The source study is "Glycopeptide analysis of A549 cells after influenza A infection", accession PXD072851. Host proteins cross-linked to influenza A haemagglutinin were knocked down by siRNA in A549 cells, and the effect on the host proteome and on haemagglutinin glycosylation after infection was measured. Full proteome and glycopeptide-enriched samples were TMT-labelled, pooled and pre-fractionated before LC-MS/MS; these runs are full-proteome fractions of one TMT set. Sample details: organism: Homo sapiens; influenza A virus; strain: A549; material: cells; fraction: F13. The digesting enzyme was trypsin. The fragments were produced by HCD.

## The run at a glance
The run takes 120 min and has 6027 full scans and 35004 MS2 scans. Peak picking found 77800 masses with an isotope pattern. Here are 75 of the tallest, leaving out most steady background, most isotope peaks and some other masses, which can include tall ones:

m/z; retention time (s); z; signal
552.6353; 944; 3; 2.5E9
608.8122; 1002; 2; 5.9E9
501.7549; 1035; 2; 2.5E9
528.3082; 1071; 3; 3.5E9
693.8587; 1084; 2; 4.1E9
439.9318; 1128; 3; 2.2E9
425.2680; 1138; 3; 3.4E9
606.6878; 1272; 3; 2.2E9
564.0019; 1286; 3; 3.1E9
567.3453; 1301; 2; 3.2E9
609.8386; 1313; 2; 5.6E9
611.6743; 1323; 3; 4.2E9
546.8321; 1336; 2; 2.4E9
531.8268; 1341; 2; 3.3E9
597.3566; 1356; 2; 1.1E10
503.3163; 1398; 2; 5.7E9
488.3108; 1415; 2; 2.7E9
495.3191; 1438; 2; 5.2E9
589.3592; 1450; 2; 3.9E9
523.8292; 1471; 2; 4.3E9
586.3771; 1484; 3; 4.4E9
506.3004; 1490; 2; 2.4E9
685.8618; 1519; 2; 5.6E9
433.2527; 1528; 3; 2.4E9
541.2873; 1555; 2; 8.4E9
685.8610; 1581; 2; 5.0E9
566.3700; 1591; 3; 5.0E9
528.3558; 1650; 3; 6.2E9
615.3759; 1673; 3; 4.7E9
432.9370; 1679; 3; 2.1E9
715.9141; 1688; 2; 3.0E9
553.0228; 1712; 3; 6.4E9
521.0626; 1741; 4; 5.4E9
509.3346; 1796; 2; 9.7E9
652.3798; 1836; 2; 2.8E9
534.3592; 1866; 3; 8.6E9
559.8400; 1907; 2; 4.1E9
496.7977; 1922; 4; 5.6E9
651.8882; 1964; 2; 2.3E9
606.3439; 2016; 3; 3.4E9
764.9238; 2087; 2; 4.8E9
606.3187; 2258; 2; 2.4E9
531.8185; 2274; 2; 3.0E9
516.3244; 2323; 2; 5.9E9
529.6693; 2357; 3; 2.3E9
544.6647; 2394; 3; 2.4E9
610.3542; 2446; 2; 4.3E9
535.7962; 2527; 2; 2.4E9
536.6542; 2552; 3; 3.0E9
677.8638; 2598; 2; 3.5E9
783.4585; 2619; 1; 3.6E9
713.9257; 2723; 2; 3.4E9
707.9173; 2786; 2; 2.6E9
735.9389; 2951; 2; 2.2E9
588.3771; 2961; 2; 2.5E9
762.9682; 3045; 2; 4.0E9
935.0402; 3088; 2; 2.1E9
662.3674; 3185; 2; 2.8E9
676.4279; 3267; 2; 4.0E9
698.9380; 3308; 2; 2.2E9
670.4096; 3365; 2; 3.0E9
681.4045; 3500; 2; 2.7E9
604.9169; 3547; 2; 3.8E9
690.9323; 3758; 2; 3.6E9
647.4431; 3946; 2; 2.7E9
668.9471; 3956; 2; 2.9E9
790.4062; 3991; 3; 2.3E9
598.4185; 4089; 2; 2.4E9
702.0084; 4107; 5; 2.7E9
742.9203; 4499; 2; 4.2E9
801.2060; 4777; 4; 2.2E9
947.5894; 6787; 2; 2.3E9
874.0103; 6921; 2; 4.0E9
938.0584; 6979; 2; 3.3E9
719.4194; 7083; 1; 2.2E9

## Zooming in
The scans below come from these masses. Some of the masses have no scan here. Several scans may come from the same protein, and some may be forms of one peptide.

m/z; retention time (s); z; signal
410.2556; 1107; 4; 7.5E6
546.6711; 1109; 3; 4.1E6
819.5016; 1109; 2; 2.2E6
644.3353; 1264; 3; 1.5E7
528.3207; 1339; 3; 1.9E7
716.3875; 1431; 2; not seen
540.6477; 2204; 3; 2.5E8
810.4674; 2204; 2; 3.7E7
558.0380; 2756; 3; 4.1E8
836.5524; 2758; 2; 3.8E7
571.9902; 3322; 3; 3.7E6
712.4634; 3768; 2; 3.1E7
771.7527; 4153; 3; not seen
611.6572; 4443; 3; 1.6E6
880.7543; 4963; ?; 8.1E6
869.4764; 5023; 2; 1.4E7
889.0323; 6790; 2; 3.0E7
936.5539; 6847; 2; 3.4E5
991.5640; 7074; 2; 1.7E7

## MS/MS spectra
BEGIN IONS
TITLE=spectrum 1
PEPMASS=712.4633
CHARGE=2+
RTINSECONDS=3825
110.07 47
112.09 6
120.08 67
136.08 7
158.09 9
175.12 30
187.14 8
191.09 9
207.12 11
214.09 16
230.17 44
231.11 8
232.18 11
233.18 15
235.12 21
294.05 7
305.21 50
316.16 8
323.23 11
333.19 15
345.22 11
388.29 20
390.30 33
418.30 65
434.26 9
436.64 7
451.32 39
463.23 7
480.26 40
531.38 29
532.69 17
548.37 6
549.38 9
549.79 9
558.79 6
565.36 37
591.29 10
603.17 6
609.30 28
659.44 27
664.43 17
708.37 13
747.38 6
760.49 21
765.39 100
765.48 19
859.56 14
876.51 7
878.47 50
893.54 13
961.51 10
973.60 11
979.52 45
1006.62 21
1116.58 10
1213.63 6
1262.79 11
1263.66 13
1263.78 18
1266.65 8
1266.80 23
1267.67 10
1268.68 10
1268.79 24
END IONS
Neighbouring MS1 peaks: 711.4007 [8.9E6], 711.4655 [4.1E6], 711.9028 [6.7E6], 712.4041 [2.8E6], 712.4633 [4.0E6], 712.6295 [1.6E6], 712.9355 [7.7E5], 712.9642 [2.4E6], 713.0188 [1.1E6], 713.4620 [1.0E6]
Annotated peaks:
y1 +K[TMTpro]: 451.32
y2 +N: 565.36
y3 +V: 664.43
y4 +T: 765.48
y5 +Q: 893.54
y6 +L: 1006.62
b1 +[TMTpro]-I: 418.30
b2 +L: 531.38
b3 +Q: 659.44
b4 +T: 760.49
b5 +V: 859.56
b6 +N: 973.60
y5-NH3: 876.51
a1: 390.30
cleaved tag: 305.21
Possible sequences:
- [TMTpro]-ILQTVNK[TMTpro]: 99%
Protein: Integrator complex subunit 2 (INTS2, Q9H0H0)

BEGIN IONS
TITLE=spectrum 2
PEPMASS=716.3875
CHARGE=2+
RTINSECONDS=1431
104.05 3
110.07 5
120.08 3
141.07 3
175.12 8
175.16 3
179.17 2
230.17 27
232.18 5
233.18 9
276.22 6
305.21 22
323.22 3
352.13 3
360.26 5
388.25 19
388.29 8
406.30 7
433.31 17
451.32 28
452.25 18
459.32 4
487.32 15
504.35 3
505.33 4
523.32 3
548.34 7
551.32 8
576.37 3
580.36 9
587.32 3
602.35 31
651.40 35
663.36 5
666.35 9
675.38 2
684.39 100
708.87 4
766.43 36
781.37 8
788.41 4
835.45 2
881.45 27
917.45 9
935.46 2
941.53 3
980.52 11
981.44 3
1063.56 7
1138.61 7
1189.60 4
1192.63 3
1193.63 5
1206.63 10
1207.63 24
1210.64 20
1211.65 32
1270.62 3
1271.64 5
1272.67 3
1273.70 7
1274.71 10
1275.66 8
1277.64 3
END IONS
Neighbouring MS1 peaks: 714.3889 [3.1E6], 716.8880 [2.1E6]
Annotated peaks:
y1 +K[TMTpro]: 451.32
y2 +E: 580.36
y3 +A: 651.40
y4 +D: 766.43
y5 +N[Deamidated]: 881.45
y6 +V: 980.52
b1 +[TMTpro]-M[Oxidation]: 452.25
b2 +V: 551.32
b3 +N[Deamidated]: 666.35
b4 +D: 781.37
y1-H2O: 433.31
b2-CH4SO: 487.32
b3-CH4SO: 602.35
b5-CH4SO: 788.41
b6-CH4SO: 917.45
a2: 523.32
precursor-CH4SO++: 684.39
imm M: 104.05
cleaved tag: 305.21
Possible sequences:
- [TMTpro]-M[Oxidation]VN[Deamidated]DAEK[TMTpro]: 99%
Protein: Endoplasmic reticulum chaperone BiP (HSPA5, P11021)

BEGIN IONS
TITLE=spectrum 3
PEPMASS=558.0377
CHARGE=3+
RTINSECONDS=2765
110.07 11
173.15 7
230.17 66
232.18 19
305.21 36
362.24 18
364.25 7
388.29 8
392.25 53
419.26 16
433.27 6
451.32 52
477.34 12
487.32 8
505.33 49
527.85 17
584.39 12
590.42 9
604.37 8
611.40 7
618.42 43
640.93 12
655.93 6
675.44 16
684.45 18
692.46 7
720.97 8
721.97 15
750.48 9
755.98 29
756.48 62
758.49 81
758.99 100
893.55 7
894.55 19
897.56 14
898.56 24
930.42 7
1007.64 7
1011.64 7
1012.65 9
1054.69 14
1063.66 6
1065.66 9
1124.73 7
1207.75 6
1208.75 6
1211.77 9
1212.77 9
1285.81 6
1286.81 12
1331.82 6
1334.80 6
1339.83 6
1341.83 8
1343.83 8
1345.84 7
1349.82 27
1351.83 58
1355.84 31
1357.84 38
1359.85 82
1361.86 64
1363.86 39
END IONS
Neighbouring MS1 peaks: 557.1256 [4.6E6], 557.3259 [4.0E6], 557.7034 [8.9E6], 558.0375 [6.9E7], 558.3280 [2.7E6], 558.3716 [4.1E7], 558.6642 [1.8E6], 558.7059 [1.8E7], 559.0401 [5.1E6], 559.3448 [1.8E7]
Annotated peaks:
y1 +K[TMTpro]: 451.32
y4 +GNK[TMTpro]: 1054.69
y4++: 527.85
y5++ +L: 584.39
y6++ +I: 640.93
b1 +[TMTpro]-S: 392.25
b2 +I: 505.33
b3 +L: 618.42
b4 +G: 675.44
b6++ +NK[TMTpro]: 611.40
b2-H2O: 487.32
a1: 364.25
a2: 477.34
a3: 590.42
GNK[TMTpro] internal: 604.37
cleaved tag: 305.21
Possible sequences:
- [TMTpro]-SILGNK[TMTpro]K[TMTpro]: 99%
Protein: Zinc finger protein 132 (ZNF132, P52740)

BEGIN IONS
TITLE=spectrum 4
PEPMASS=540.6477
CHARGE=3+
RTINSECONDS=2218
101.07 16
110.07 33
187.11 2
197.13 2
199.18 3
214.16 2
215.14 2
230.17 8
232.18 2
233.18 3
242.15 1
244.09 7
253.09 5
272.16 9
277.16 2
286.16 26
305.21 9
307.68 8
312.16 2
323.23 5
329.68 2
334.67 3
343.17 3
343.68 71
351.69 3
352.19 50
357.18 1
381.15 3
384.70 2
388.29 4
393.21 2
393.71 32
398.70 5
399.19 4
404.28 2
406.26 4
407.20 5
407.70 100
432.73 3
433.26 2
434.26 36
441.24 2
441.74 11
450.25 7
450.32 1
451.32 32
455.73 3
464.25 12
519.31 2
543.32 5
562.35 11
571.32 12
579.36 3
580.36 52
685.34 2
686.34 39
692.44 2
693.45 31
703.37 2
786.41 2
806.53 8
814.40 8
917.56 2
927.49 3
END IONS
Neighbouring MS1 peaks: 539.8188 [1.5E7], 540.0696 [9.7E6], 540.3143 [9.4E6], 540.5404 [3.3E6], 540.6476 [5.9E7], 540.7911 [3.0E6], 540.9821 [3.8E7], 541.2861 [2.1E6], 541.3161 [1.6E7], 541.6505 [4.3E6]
Annotated peaks:
y1 +K[TMTpro]: 451.32
y2 +E: 580.36
y3 +I: 693.45
y4 +L: 806.53
b1 +[TMTpro]-E: 434.26
b2 +H: 571.32
b2++: 286.16
b3 +D: 686.34
b3++: 343.68
b4 +Q: 814.40
b4++: 407.70
b5 +L: 927.49
b5++: 464.25
y2-H2O: 562.35
y5-NH3: 917.56
b2-H2O++: 277.16
b3-H2O++: 334.67
b4-H2O++: 398.70
b4-NH3++: 399.19
b5-NH3++: 455.73
a1: 406.26
a2: 543.32
a4: 786.41
QL-CO internal: 214.16
QL internal: 242.15
DQ internal: 244.09
HD internal: 253.09
DQL internal: 357.18
HDQ internal: 381.15
imm Q: 101.07
imm H: 110.07
cleaved tag: 305.21
Possible sequences:
- [TMTpro]-EHDQLIEK[TMTpro]: 99%
Protein: Exportin-1 (XPO1, O14980)

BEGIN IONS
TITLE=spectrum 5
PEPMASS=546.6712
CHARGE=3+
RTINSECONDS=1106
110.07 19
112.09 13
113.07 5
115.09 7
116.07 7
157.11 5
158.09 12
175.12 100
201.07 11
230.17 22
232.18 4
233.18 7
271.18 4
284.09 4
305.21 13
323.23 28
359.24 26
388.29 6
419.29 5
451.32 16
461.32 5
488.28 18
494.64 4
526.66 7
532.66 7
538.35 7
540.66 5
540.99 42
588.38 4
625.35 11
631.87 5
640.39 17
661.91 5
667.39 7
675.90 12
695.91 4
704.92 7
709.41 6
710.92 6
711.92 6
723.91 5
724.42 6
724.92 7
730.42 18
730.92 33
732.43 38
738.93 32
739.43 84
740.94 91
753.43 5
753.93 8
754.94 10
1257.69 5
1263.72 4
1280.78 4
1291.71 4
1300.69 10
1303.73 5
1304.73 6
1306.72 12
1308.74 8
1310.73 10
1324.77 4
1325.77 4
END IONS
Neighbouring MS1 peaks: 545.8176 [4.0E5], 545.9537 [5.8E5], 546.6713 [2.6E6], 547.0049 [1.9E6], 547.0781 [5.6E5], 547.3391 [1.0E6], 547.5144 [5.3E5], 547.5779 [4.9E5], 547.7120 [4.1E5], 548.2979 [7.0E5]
Annotated peaks:
y1 +R: 175.12
y3 +AL: 359.24
y4 +E: 488.28
b1 +[TMTpro]-R: 461.32
b5++: 640.39
b6++ +A: 675.90
y1-H2O: 157.11
y1-NH3: 158.09
y2-NH3: 271.18
b5-NH3++: 631.87
b6-NH3++: 667.39
precursor-H2O+++: 540.66
precursor-NH3+++: 540.99
imm R-NH3: 112.09
cleaved tag: 305.21
Possible sequences:
- [TMTpro]-RK[TMTpro]QEEALR: 99%
Protein: GRB10-interacting GYF protein 2 (GIGYF2, Q6Y7W6)

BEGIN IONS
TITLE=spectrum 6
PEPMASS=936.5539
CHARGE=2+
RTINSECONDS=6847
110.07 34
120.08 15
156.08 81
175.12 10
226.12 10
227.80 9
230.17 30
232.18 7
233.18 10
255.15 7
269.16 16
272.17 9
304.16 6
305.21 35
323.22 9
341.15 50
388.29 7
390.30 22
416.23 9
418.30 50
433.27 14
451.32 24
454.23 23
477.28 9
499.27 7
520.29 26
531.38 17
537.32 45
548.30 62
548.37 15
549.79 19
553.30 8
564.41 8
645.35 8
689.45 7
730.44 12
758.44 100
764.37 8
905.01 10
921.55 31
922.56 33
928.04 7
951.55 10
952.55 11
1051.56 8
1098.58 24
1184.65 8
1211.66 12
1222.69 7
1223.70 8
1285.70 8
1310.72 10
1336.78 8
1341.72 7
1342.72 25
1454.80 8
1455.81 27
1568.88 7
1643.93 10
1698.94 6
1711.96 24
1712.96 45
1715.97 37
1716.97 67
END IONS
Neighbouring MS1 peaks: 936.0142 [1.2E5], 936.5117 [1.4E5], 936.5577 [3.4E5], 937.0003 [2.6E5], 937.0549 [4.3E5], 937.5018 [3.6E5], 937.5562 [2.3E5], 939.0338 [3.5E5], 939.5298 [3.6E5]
Annotated peaks:
y1 +R: 175.12
y2 +P: 272.17
y5 +PPA: 537.32
y9: 921.55
y13: 1341.72
y14 +L: 1454.80
b1 +[TMTpro]-L: 418.30
b2 +L: 531.38
b4 +GT: 689.45
b6 +FD: 951.55
b9 +LTG: 1222.69
y2-NH3: 255.15
y5-NH3: 520.29
a1: 390.30
precursor-NH3++: 928.04
imm F: 120.08
cleaved tag: 305.21
y9 13C: 922.56
b6 13C: 952.55
b9 13C: 1223.70
Possible sequences:
- [TMTpro]-LLGTFDLTGIPPAPR: 99%
Protein: Endoplasmic reticulum chaperone BiP (HSPA5, P11021)

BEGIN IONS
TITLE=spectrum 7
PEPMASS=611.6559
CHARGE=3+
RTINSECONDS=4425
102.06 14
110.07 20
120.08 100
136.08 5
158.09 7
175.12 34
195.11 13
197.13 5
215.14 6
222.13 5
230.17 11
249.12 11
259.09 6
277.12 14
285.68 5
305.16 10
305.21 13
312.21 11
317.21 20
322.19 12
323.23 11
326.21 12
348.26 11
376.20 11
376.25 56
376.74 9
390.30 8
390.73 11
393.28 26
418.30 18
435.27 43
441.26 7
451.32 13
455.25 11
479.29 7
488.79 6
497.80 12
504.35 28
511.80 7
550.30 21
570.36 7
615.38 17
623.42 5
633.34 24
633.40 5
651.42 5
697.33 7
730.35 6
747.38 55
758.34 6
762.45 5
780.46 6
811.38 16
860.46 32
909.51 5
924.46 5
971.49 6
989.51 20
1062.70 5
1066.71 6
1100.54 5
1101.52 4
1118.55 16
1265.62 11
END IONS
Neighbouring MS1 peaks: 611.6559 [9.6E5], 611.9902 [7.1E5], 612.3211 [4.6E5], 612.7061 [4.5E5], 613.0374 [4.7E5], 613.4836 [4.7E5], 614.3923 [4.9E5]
Annotated peaks:
y1 +R: 175.12
y2 +F: 322.19
y3 +L: 435.27
y4 +D: 550.30
y5 +M[Oxidation]: 697.33
y6 +N: 811.38
y7 +L: 924.46
b2 +AK[TMTpro]: 504.35
b3 +F: 651.42
b3++: 326.21
b4 +E: 780.46
b4++: 390.73
b5 +E: 909.51
b5++: 455.25
b6++ +L: 511.80
y1-NH3: 158.09
y2-NH3: 305.16
y5-CH4SO: 633.34
y7-CH4SO: 860.46
y8-CH4SO: 989.51
y9-CH4SO: 1118.55
y10-CH4SO: 1265.62
b3-H2O: 633.40
b3-H2O++: 317.21
b4-H2O: 762.45
b10-H2O++: 747.38
a3: 623.42
FE-CO internal: 249.12
EE internal: 259.09
FE internal: 277.12
imm E: 102.06
imm F: 120.08
cleaved tag: 305.21
Possible sequences:
- AK[TMTpro]FEELNM[Oxidation]DLFR: 99%
Protein: Endoplasmic reticulum chaperone BiP (HSPA5, P11021)

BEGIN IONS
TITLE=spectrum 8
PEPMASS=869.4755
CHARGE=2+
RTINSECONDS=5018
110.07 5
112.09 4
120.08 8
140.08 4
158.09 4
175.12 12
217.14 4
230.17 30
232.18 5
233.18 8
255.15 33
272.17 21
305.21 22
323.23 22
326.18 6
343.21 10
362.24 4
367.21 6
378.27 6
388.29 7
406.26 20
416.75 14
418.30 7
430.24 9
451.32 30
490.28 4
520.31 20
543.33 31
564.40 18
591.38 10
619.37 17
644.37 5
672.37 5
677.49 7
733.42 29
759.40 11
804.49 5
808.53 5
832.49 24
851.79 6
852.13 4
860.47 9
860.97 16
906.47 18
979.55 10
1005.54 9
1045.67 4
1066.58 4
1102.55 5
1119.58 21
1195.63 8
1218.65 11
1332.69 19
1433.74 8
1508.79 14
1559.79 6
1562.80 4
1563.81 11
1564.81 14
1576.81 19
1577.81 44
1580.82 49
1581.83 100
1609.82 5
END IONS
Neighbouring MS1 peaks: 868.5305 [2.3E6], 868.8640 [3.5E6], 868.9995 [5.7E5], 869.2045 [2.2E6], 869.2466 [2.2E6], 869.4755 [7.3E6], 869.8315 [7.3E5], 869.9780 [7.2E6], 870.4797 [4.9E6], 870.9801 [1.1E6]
Annotated peaks:
y1 +R: 175.12
y2 +P: 272.17
y3 +A: 343.21
y4 +S: 430.24
y5 +L: 543.33
y6 +E: 672.37
y7 +S: 759.40
y8 +F: 906.47
y9 +V: 1005.54
y10 +N: 1119.58
y11 +V: 1218.65
y12 +N: 1332.69
b1 +[TMTpro]-T: 406.26
b2 +N: 520.31
b3 +V: 619.37
b4 +N: 733.42
b5 +V: 832.49
b6 +F: 979.55
b7 +S: 1066.58
b8 +E: 1195.63
y1-NH3: 158.09
y2-NH3: 255.15
y3-NH3: 326.18
y10-NH3: 1102.55
a1: 378.27
a3: 591.38
a5: 804.49
precursor-H2O++: 860.47
precursor-NH3++: 860.97
imm R-NH3: 112.09
imm F: 120.08
cleaved tag: 305.21
Possible sequences:
- [TMTpro]-TNVNVFSELSAPR: 99%
Protein: Retinoic acid-induced protein 3 (GPRC5A, Q8NFJ5)

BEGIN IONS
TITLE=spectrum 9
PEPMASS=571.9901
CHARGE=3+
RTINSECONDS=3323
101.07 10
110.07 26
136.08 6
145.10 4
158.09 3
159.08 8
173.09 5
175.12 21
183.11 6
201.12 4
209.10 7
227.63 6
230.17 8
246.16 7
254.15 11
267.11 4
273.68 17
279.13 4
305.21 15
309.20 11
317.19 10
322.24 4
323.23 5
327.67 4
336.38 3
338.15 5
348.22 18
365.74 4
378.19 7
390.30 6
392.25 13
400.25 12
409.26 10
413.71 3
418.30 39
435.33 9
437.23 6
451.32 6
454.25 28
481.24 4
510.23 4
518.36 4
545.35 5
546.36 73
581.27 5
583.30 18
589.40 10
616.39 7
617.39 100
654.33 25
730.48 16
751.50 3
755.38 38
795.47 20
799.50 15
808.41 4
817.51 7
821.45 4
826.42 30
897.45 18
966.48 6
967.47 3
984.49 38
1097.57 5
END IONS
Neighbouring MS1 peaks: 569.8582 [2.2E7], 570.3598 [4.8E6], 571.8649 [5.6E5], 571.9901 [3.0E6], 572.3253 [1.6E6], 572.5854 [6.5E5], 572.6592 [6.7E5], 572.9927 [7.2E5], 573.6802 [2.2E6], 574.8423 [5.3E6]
Annotated peaks:
y1 +R: 175.12
y2 +A: 246.16
y3 +A: 317.19
y4 +H: 454.25
y4++: 227.63
y5 +E: 583.30
y6 +A: 654.33
y6++: 327.67
y7 +T: 755.38
y7++: 378.19
y8 +A: 826.42
y8++: 413.71
y9 +A: 897.45
y10 +S: 984.49
y11 +L: 1097.57
b1 +[TMTpro]-L: 418.30
b2 +Q: 546.36
b3 +A: 617.39
b4 +L: 730.48
b5 +S: 817.51
y1-NH3: 158.09
y4-NH3: 437.23
y8-H2O: 808.41
y10-H2O: 966.48
y10-NH3: 967.47
b5-H2O: 799.50
a1: 390.30
a2: 518.36
a3: 589.40
AT-CO internal: 145.10
SA internal: 159.08
AT internal: 173.09
LS-H2O internal: 183.11
LS internal: 201.12
HA internal: 209.10
EH internal: 267.11
AEH internal: 338.15
imm Q: 101.07
imm H: 110.07
cleaved tag: 305.21
Possible sequences:
- [TMTpro]-LQALSAATAEHAAR: 99%
Protein: Ras association domain-containing protein 7 (RASSF7, Q02833)

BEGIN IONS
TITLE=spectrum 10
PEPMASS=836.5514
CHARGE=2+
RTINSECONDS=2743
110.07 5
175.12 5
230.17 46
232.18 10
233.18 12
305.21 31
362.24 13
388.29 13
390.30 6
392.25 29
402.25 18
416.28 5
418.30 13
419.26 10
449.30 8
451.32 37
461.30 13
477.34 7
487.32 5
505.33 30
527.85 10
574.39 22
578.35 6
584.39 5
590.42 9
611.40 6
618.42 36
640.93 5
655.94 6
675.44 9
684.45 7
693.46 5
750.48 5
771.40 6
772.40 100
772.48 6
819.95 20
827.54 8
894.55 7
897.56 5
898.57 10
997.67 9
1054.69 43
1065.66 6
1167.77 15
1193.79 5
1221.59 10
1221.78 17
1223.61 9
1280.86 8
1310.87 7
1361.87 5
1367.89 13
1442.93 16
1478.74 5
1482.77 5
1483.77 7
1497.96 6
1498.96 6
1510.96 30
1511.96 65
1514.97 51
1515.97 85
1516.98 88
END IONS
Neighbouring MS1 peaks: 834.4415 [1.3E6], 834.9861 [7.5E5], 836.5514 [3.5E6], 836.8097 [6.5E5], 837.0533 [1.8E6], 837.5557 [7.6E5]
The same neutral mass as scan 3, in a different charge state and at about the same time. Shared peaks include scan 3's b3, b4, b6++, y1, y4, y4++, y5++ and y6++.
Annotated peaks:
y1 +K[TMTpro]: 451.32
y3 +NK[TMTpro]: 997.67
y4 +G: 1054.69
y4++: 527.85
y5 +L: 1167.77
y5++: 584.39
y6 +I: 1280.86
y6++: 640.93
b1 +[TMTpro]-S: 392.25
b2 +I: 505.33
b3 +L: 618.42
b4 +G: 675.44
b6 +NK[TMTpro]: 1221.78
b6++: 611.40
b2-H2O: 487.32
a2: 477.34
a3: 590.42
a6: 1193.79
precursor-H2O++: 827.54
cleaved tag: 305.21
Possible sequences:
- [TMTpro]-SILGNK[TMTpro]K[TMTpro]: 95%
Protein: Zinc finger protein 132 (ZNF132, P52740)

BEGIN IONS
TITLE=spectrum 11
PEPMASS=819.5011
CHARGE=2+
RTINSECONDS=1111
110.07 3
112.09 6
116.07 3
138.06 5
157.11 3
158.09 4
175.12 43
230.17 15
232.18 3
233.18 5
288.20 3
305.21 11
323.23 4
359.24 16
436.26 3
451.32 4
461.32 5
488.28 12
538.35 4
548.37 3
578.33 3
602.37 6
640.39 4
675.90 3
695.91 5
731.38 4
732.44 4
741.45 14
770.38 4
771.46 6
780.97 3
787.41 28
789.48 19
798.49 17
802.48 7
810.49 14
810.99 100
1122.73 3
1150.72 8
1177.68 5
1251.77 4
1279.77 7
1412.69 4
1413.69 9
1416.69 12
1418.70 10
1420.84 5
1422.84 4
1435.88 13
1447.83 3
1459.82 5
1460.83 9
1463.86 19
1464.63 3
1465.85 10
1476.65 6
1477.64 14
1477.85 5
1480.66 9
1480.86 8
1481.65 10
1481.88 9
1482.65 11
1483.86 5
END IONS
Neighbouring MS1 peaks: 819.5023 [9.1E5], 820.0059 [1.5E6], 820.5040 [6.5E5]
Same neutral mass as scan 5, in a different charge state and at about the same time. The peaks in common include that scan's b1, b5++, b6++, y1, y3 and y4.
Annotated peaks:
y1 +R: 175.12
y2 +L: 288.20
y3 +A: 359.24
y4 +E: 488.28
y7 +K[TMTpro]QE: 1177.68
b1 +[TMTpro]-R: 461.32
b4 +K[TMTpro]QE: 1150.72
b5 +E: 1279.77
b5++: 640.39
b6++ +A: 675.90
y1-H2O: 157.11
y1-NH3: 158.09
a4: 1122.73
a5: 1251.77
precursor-H2O++: 810.49
precursor-NH3++: 810.99
imm R-NH3: 112.09
cleaved tag: 305.21
Possible sequences:
- [TMTpro]-RK[TMTpro]QEEALR: 99%
Protein: GRB10-interacting GYF protein 2 (GIGYF2, Q6Y7W6)

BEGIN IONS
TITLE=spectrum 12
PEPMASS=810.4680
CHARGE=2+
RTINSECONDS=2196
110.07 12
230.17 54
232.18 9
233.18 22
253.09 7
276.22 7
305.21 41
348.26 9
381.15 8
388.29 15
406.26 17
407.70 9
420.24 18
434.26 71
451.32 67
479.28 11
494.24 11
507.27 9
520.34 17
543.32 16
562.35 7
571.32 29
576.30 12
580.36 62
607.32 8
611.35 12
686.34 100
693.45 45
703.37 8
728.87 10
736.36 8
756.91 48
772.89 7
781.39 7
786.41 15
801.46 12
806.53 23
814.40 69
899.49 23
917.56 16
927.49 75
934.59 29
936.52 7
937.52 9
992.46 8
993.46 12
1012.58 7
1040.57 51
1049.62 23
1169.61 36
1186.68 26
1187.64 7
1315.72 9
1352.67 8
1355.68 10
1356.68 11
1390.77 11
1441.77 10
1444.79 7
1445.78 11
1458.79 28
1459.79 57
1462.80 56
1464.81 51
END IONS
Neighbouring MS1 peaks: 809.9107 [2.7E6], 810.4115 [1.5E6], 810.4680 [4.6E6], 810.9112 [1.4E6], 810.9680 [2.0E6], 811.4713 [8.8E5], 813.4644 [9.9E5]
Same neutral mass as scan 4, at another charge and at about the same time. Recurring here: scan 4's b3, b4, b4++, b5, y1, y2, y3 and y4.
Annotated peaks:
y1 +K[TMTpro]: 451.32
y2 +E: 580.36
y3 +I: 693.45
y4 +L: 806.53
y5 +Q: 934.59
y6 +D: 1049.62
y7 +H: 1186.68
b1 +[TMTpro]-E: 434.26
b2 +H: 571.32
b3 +D: 686.34
b4 +Q: 814.40
b4++: 407.70
b5 +L: 927.49
b6 +I: 1040.57
b7 +E: 1169.61
y2-H2O: 562.35
y5-NH3: 917.56
a1: 406.26
a2: 543.32
a4: 786.41
a5: 899.49
a6: 1012.58
precursor-H2O++: 801.46
HD internal: 253.09
HDQ internal: 381.15
HDQL internal: 494.24
imm H: 110.07
cleaved tag: 305.21
Possible sequences:
- [TMTpro]-EHDQLIEK[TMTpro]: 99%
Protein: Exportin-1 (XPO1, O14980)

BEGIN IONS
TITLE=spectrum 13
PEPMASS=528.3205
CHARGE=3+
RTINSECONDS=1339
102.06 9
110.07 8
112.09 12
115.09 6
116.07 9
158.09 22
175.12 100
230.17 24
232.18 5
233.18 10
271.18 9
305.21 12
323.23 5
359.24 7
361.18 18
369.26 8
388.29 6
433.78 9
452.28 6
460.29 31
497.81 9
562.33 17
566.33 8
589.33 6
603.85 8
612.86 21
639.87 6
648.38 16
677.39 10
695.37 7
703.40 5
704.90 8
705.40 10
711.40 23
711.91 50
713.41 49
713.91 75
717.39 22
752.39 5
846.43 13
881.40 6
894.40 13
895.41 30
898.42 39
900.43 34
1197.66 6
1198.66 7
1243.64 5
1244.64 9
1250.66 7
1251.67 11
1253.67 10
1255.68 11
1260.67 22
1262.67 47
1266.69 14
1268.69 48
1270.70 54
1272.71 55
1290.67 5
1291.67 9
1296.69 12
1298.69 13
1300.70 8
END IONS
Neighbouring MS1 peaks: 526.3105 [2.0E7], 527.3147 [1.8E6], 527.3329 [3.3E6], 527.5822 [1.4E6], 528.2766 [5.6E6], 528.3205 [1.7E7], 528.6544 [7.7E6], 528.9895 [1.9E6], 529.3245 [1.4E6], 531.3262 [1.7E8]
Annotated peaks:
y1 +R: 175.12
y3 +AL: 359.24
y4 +T: 460.29
y5 +E: 589.33
y6 +Q: 717.39
y7 +E: 846.43
b1++ +[TMTpro]-K[TMTpro]: 369.26
b2++ +E: 433.78
b3++ +Q: 497.81
b4++ +E: 562.33
b5++ +T: 612.86
b6++ +A: 648.38
y1-NH3: 158.09
y2-NH3: 271.18
b5-H2O++: 603.85
imm E: 102.06
imm R-NH3: 112.09
cleaved tag: 305.21
Possible sequences:
- [TMTpro]-K[TMTpro]EQETALR: 99%
Protein: Integrator complex subunit 11 (INTS11, Q5TA45)

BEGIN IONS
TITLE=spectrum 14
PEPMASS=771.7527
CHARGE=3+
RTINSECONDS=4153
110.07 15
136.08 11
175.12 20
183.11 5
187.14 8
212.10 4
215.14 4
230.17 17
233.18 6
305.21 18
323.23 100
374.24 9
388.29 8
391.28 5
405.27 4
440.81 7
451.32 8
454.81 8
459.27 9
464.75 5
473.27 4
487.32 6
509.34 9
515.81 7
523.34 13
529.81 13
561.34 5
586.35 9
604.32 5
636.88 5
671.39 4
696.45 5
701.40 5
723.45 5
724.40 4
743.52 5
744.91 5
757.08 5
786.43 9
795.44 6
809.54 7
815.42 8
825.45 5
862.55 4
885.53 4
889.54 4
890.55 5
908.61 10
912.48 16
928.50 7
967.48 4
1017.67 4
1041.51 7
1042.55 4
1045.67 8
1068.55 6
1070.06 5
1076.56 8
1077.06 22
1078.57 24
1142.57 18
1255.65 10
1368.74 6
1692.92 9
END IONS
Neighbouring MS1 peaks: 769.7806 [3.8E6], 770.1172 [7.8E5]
Annotated peaks:
y1 +R: 175.12
y5: 561.34
y6 +Y: 724.40
y7 +T: 825.45
y8 +S: 912.48
y9 +E: 1041.51
y10 +T: 1142.57
y11 +I: 1255.65
y12 +L: 1368.74
y15 +PNL: 1692.92
b5++: 473.27
b6++ +L: 529.81
b7++ +I: 586.35
b8++ +T: 636.88
b9++ +E: 701.40
b10++ +S: 744.91
b11++ +T: 795.44
b2-NH3: 604.32
b4-NH3: 815.42
b5-NH3: 928.50
b5-NH3++: 464.75
b11-H2O++: 786.43
imm Y: 136.08
cleaved tag: 305.21
Possible sequences:
- [TMTpro]-C[Carbamidomethyl]RPNLLITESTYATTIR: 90%
Protein: Integrator complex subunit 11 (INTS11, Q5TA45)

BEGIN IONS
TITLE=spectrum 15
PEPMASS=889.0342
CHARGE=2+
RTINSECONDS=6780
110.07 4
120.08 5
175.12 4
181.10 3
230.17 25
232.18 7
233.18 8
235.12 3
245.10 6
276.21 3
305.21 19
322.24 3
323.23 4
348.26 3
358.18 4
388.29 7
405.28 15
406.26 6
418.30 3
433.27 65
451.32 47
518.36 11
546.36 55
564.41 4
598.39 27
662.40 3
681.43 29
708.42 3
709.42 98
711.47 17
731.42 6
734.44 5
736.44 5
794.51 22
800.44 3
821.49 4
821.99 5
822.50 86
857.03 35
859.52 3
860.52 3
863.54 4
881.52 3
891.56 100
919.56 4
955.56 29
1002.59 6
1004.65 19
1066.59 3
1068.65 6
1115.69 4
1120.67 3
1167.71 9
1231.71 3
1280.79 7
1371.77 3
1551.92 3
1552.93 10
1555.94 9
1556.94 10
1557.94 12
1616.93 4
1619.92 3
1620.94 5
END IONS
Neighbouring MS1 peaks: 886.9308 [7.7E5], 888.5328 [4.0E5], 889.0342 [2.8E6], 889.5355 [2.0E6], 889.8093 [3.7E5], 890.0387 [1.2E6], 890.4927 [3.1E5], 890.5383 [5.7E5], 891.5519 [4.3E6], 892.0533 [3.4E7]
Annotated peaks:
y1 +K[TMTpro]: 451.32
y2 +F: 598.39
y3 +L: 711.47
y5 +PM[Oxidation]: 955.56
y6 +L: 1068.65
y7 +Y: 1231.71
b1 +[TMTpro]-Q: 433.27
b2 +L: 546.36
b3 +Y: 709.42
b4 +L: 822.50
b5 +P: 919.56
b6 +M[Oxidation]: 1066.59
y6-CH4SO: 1004.65
y7-CH4SO: 1167.71
y8-CH4SO: 1280.79
b6-CH4SO: 1002.59
b7-CH4SO: 1115.69
a1: 405.28
a2: 518.36
a3: 681.43
a4: 794.51
a5: 891.56
precursor-CH4SO++: 857.03
PM[Oxidation] internal: 245.10
LPM[Oxidation] internal: 358.18
imm F: 120.08
cleaved tag: 305.21
Possible sequences:
- [TMTpro]-QLYLPM[Oxidation]LFK[TMTpro]: 99%
Protein: Exportin-1 (XPO1, O14980)

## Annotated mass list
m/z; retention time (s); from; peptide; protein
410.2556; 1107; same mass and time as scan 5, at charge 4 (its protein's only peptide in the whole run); [TMTpro]-RK[TMTpro]QEEALR; GIGYF2 (rests on one peptide)
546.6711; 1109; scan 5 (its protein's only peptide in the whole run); [TMTpro]-RK[TMTpro]QEEALR; GIGYF2 (rests on one peptide)
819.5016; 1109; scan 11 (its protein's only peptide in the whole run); [TMTpro]-RK[TMTpro]QEEALR; GIGYF2 (rests on one peptide)
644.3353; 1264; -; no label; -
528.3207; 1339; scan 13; [TMTpro]-K[TMTpro]EQETALR; INTS11
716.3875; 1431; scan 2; [TMTpro]-M[Oxidation]VN[Deamidated]DAEK[TMTpro]; HSPA5
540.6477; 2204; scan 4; [TMTpro]-EHDQLIEK[TMTpro]; XPO1
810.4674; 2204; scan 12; [TMTpro]-EHDQLIEK[TMTpro]; XPO1
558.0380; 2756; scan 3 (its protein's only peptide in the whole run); [TMTpro]-SILGNK[TMTpro]K[TMTpro]; ZNF132 (rests on one peptide)
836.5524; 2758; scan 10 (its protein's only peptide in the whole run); [TMTpro]-SILGNK[TMTpro]K[TMTpro]; ZNF132 (rests on one peptide)
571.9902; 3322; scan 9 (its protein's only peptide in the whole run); [TMTpro]-LQALSAATAEHAAR; RASSF7 (rests on one peptide)
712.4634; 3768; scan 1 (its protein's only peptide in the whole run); [TMTpro]-ILQTVNK[TMTpro]; INTS2 (rests on one peptide)
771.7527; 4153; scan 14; [TMTpro]-C[Carbamidomethyl]RPNLLITESTYATTIR; INTS11
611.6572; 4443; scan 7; AK[TMTpro]FEELNM[Oxidation]DLFR; HSPA5
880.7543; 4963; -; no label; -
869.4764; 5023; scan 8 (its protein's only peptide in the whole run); [TMTpro]-TNVNVFSELSAPR; GPRC5A (rests on one peptide)
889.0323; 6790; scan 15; [TMTpro]-QLYLPM[Oxidation]LFK[TMTpro]; XPO1
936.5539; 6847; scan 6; [TMTpro]-LLGTFDLTGIPPAPR; HSPA5
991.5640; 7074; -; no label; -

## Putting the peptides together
- Scans 2, 6 and 7: 3 peptides of Endoplasmic reticulum chaperone BiP (HSPA5, P11021). These scans cover residues 325-336, 478-492 and 541-547 of its 654 residues.
- Scans 4, 12 and 15: 2 peptides of Exportin-1 (XPO1, O14980). These scans cover residues 332-339 and 407-415 of its 1071 residues.
- Scans 13 and 14: 2 peptides of Integrator complex subunit 11 (INTS11, Q5TA45). These scans cover residues 195-211 and 522-529 of its 600 residues.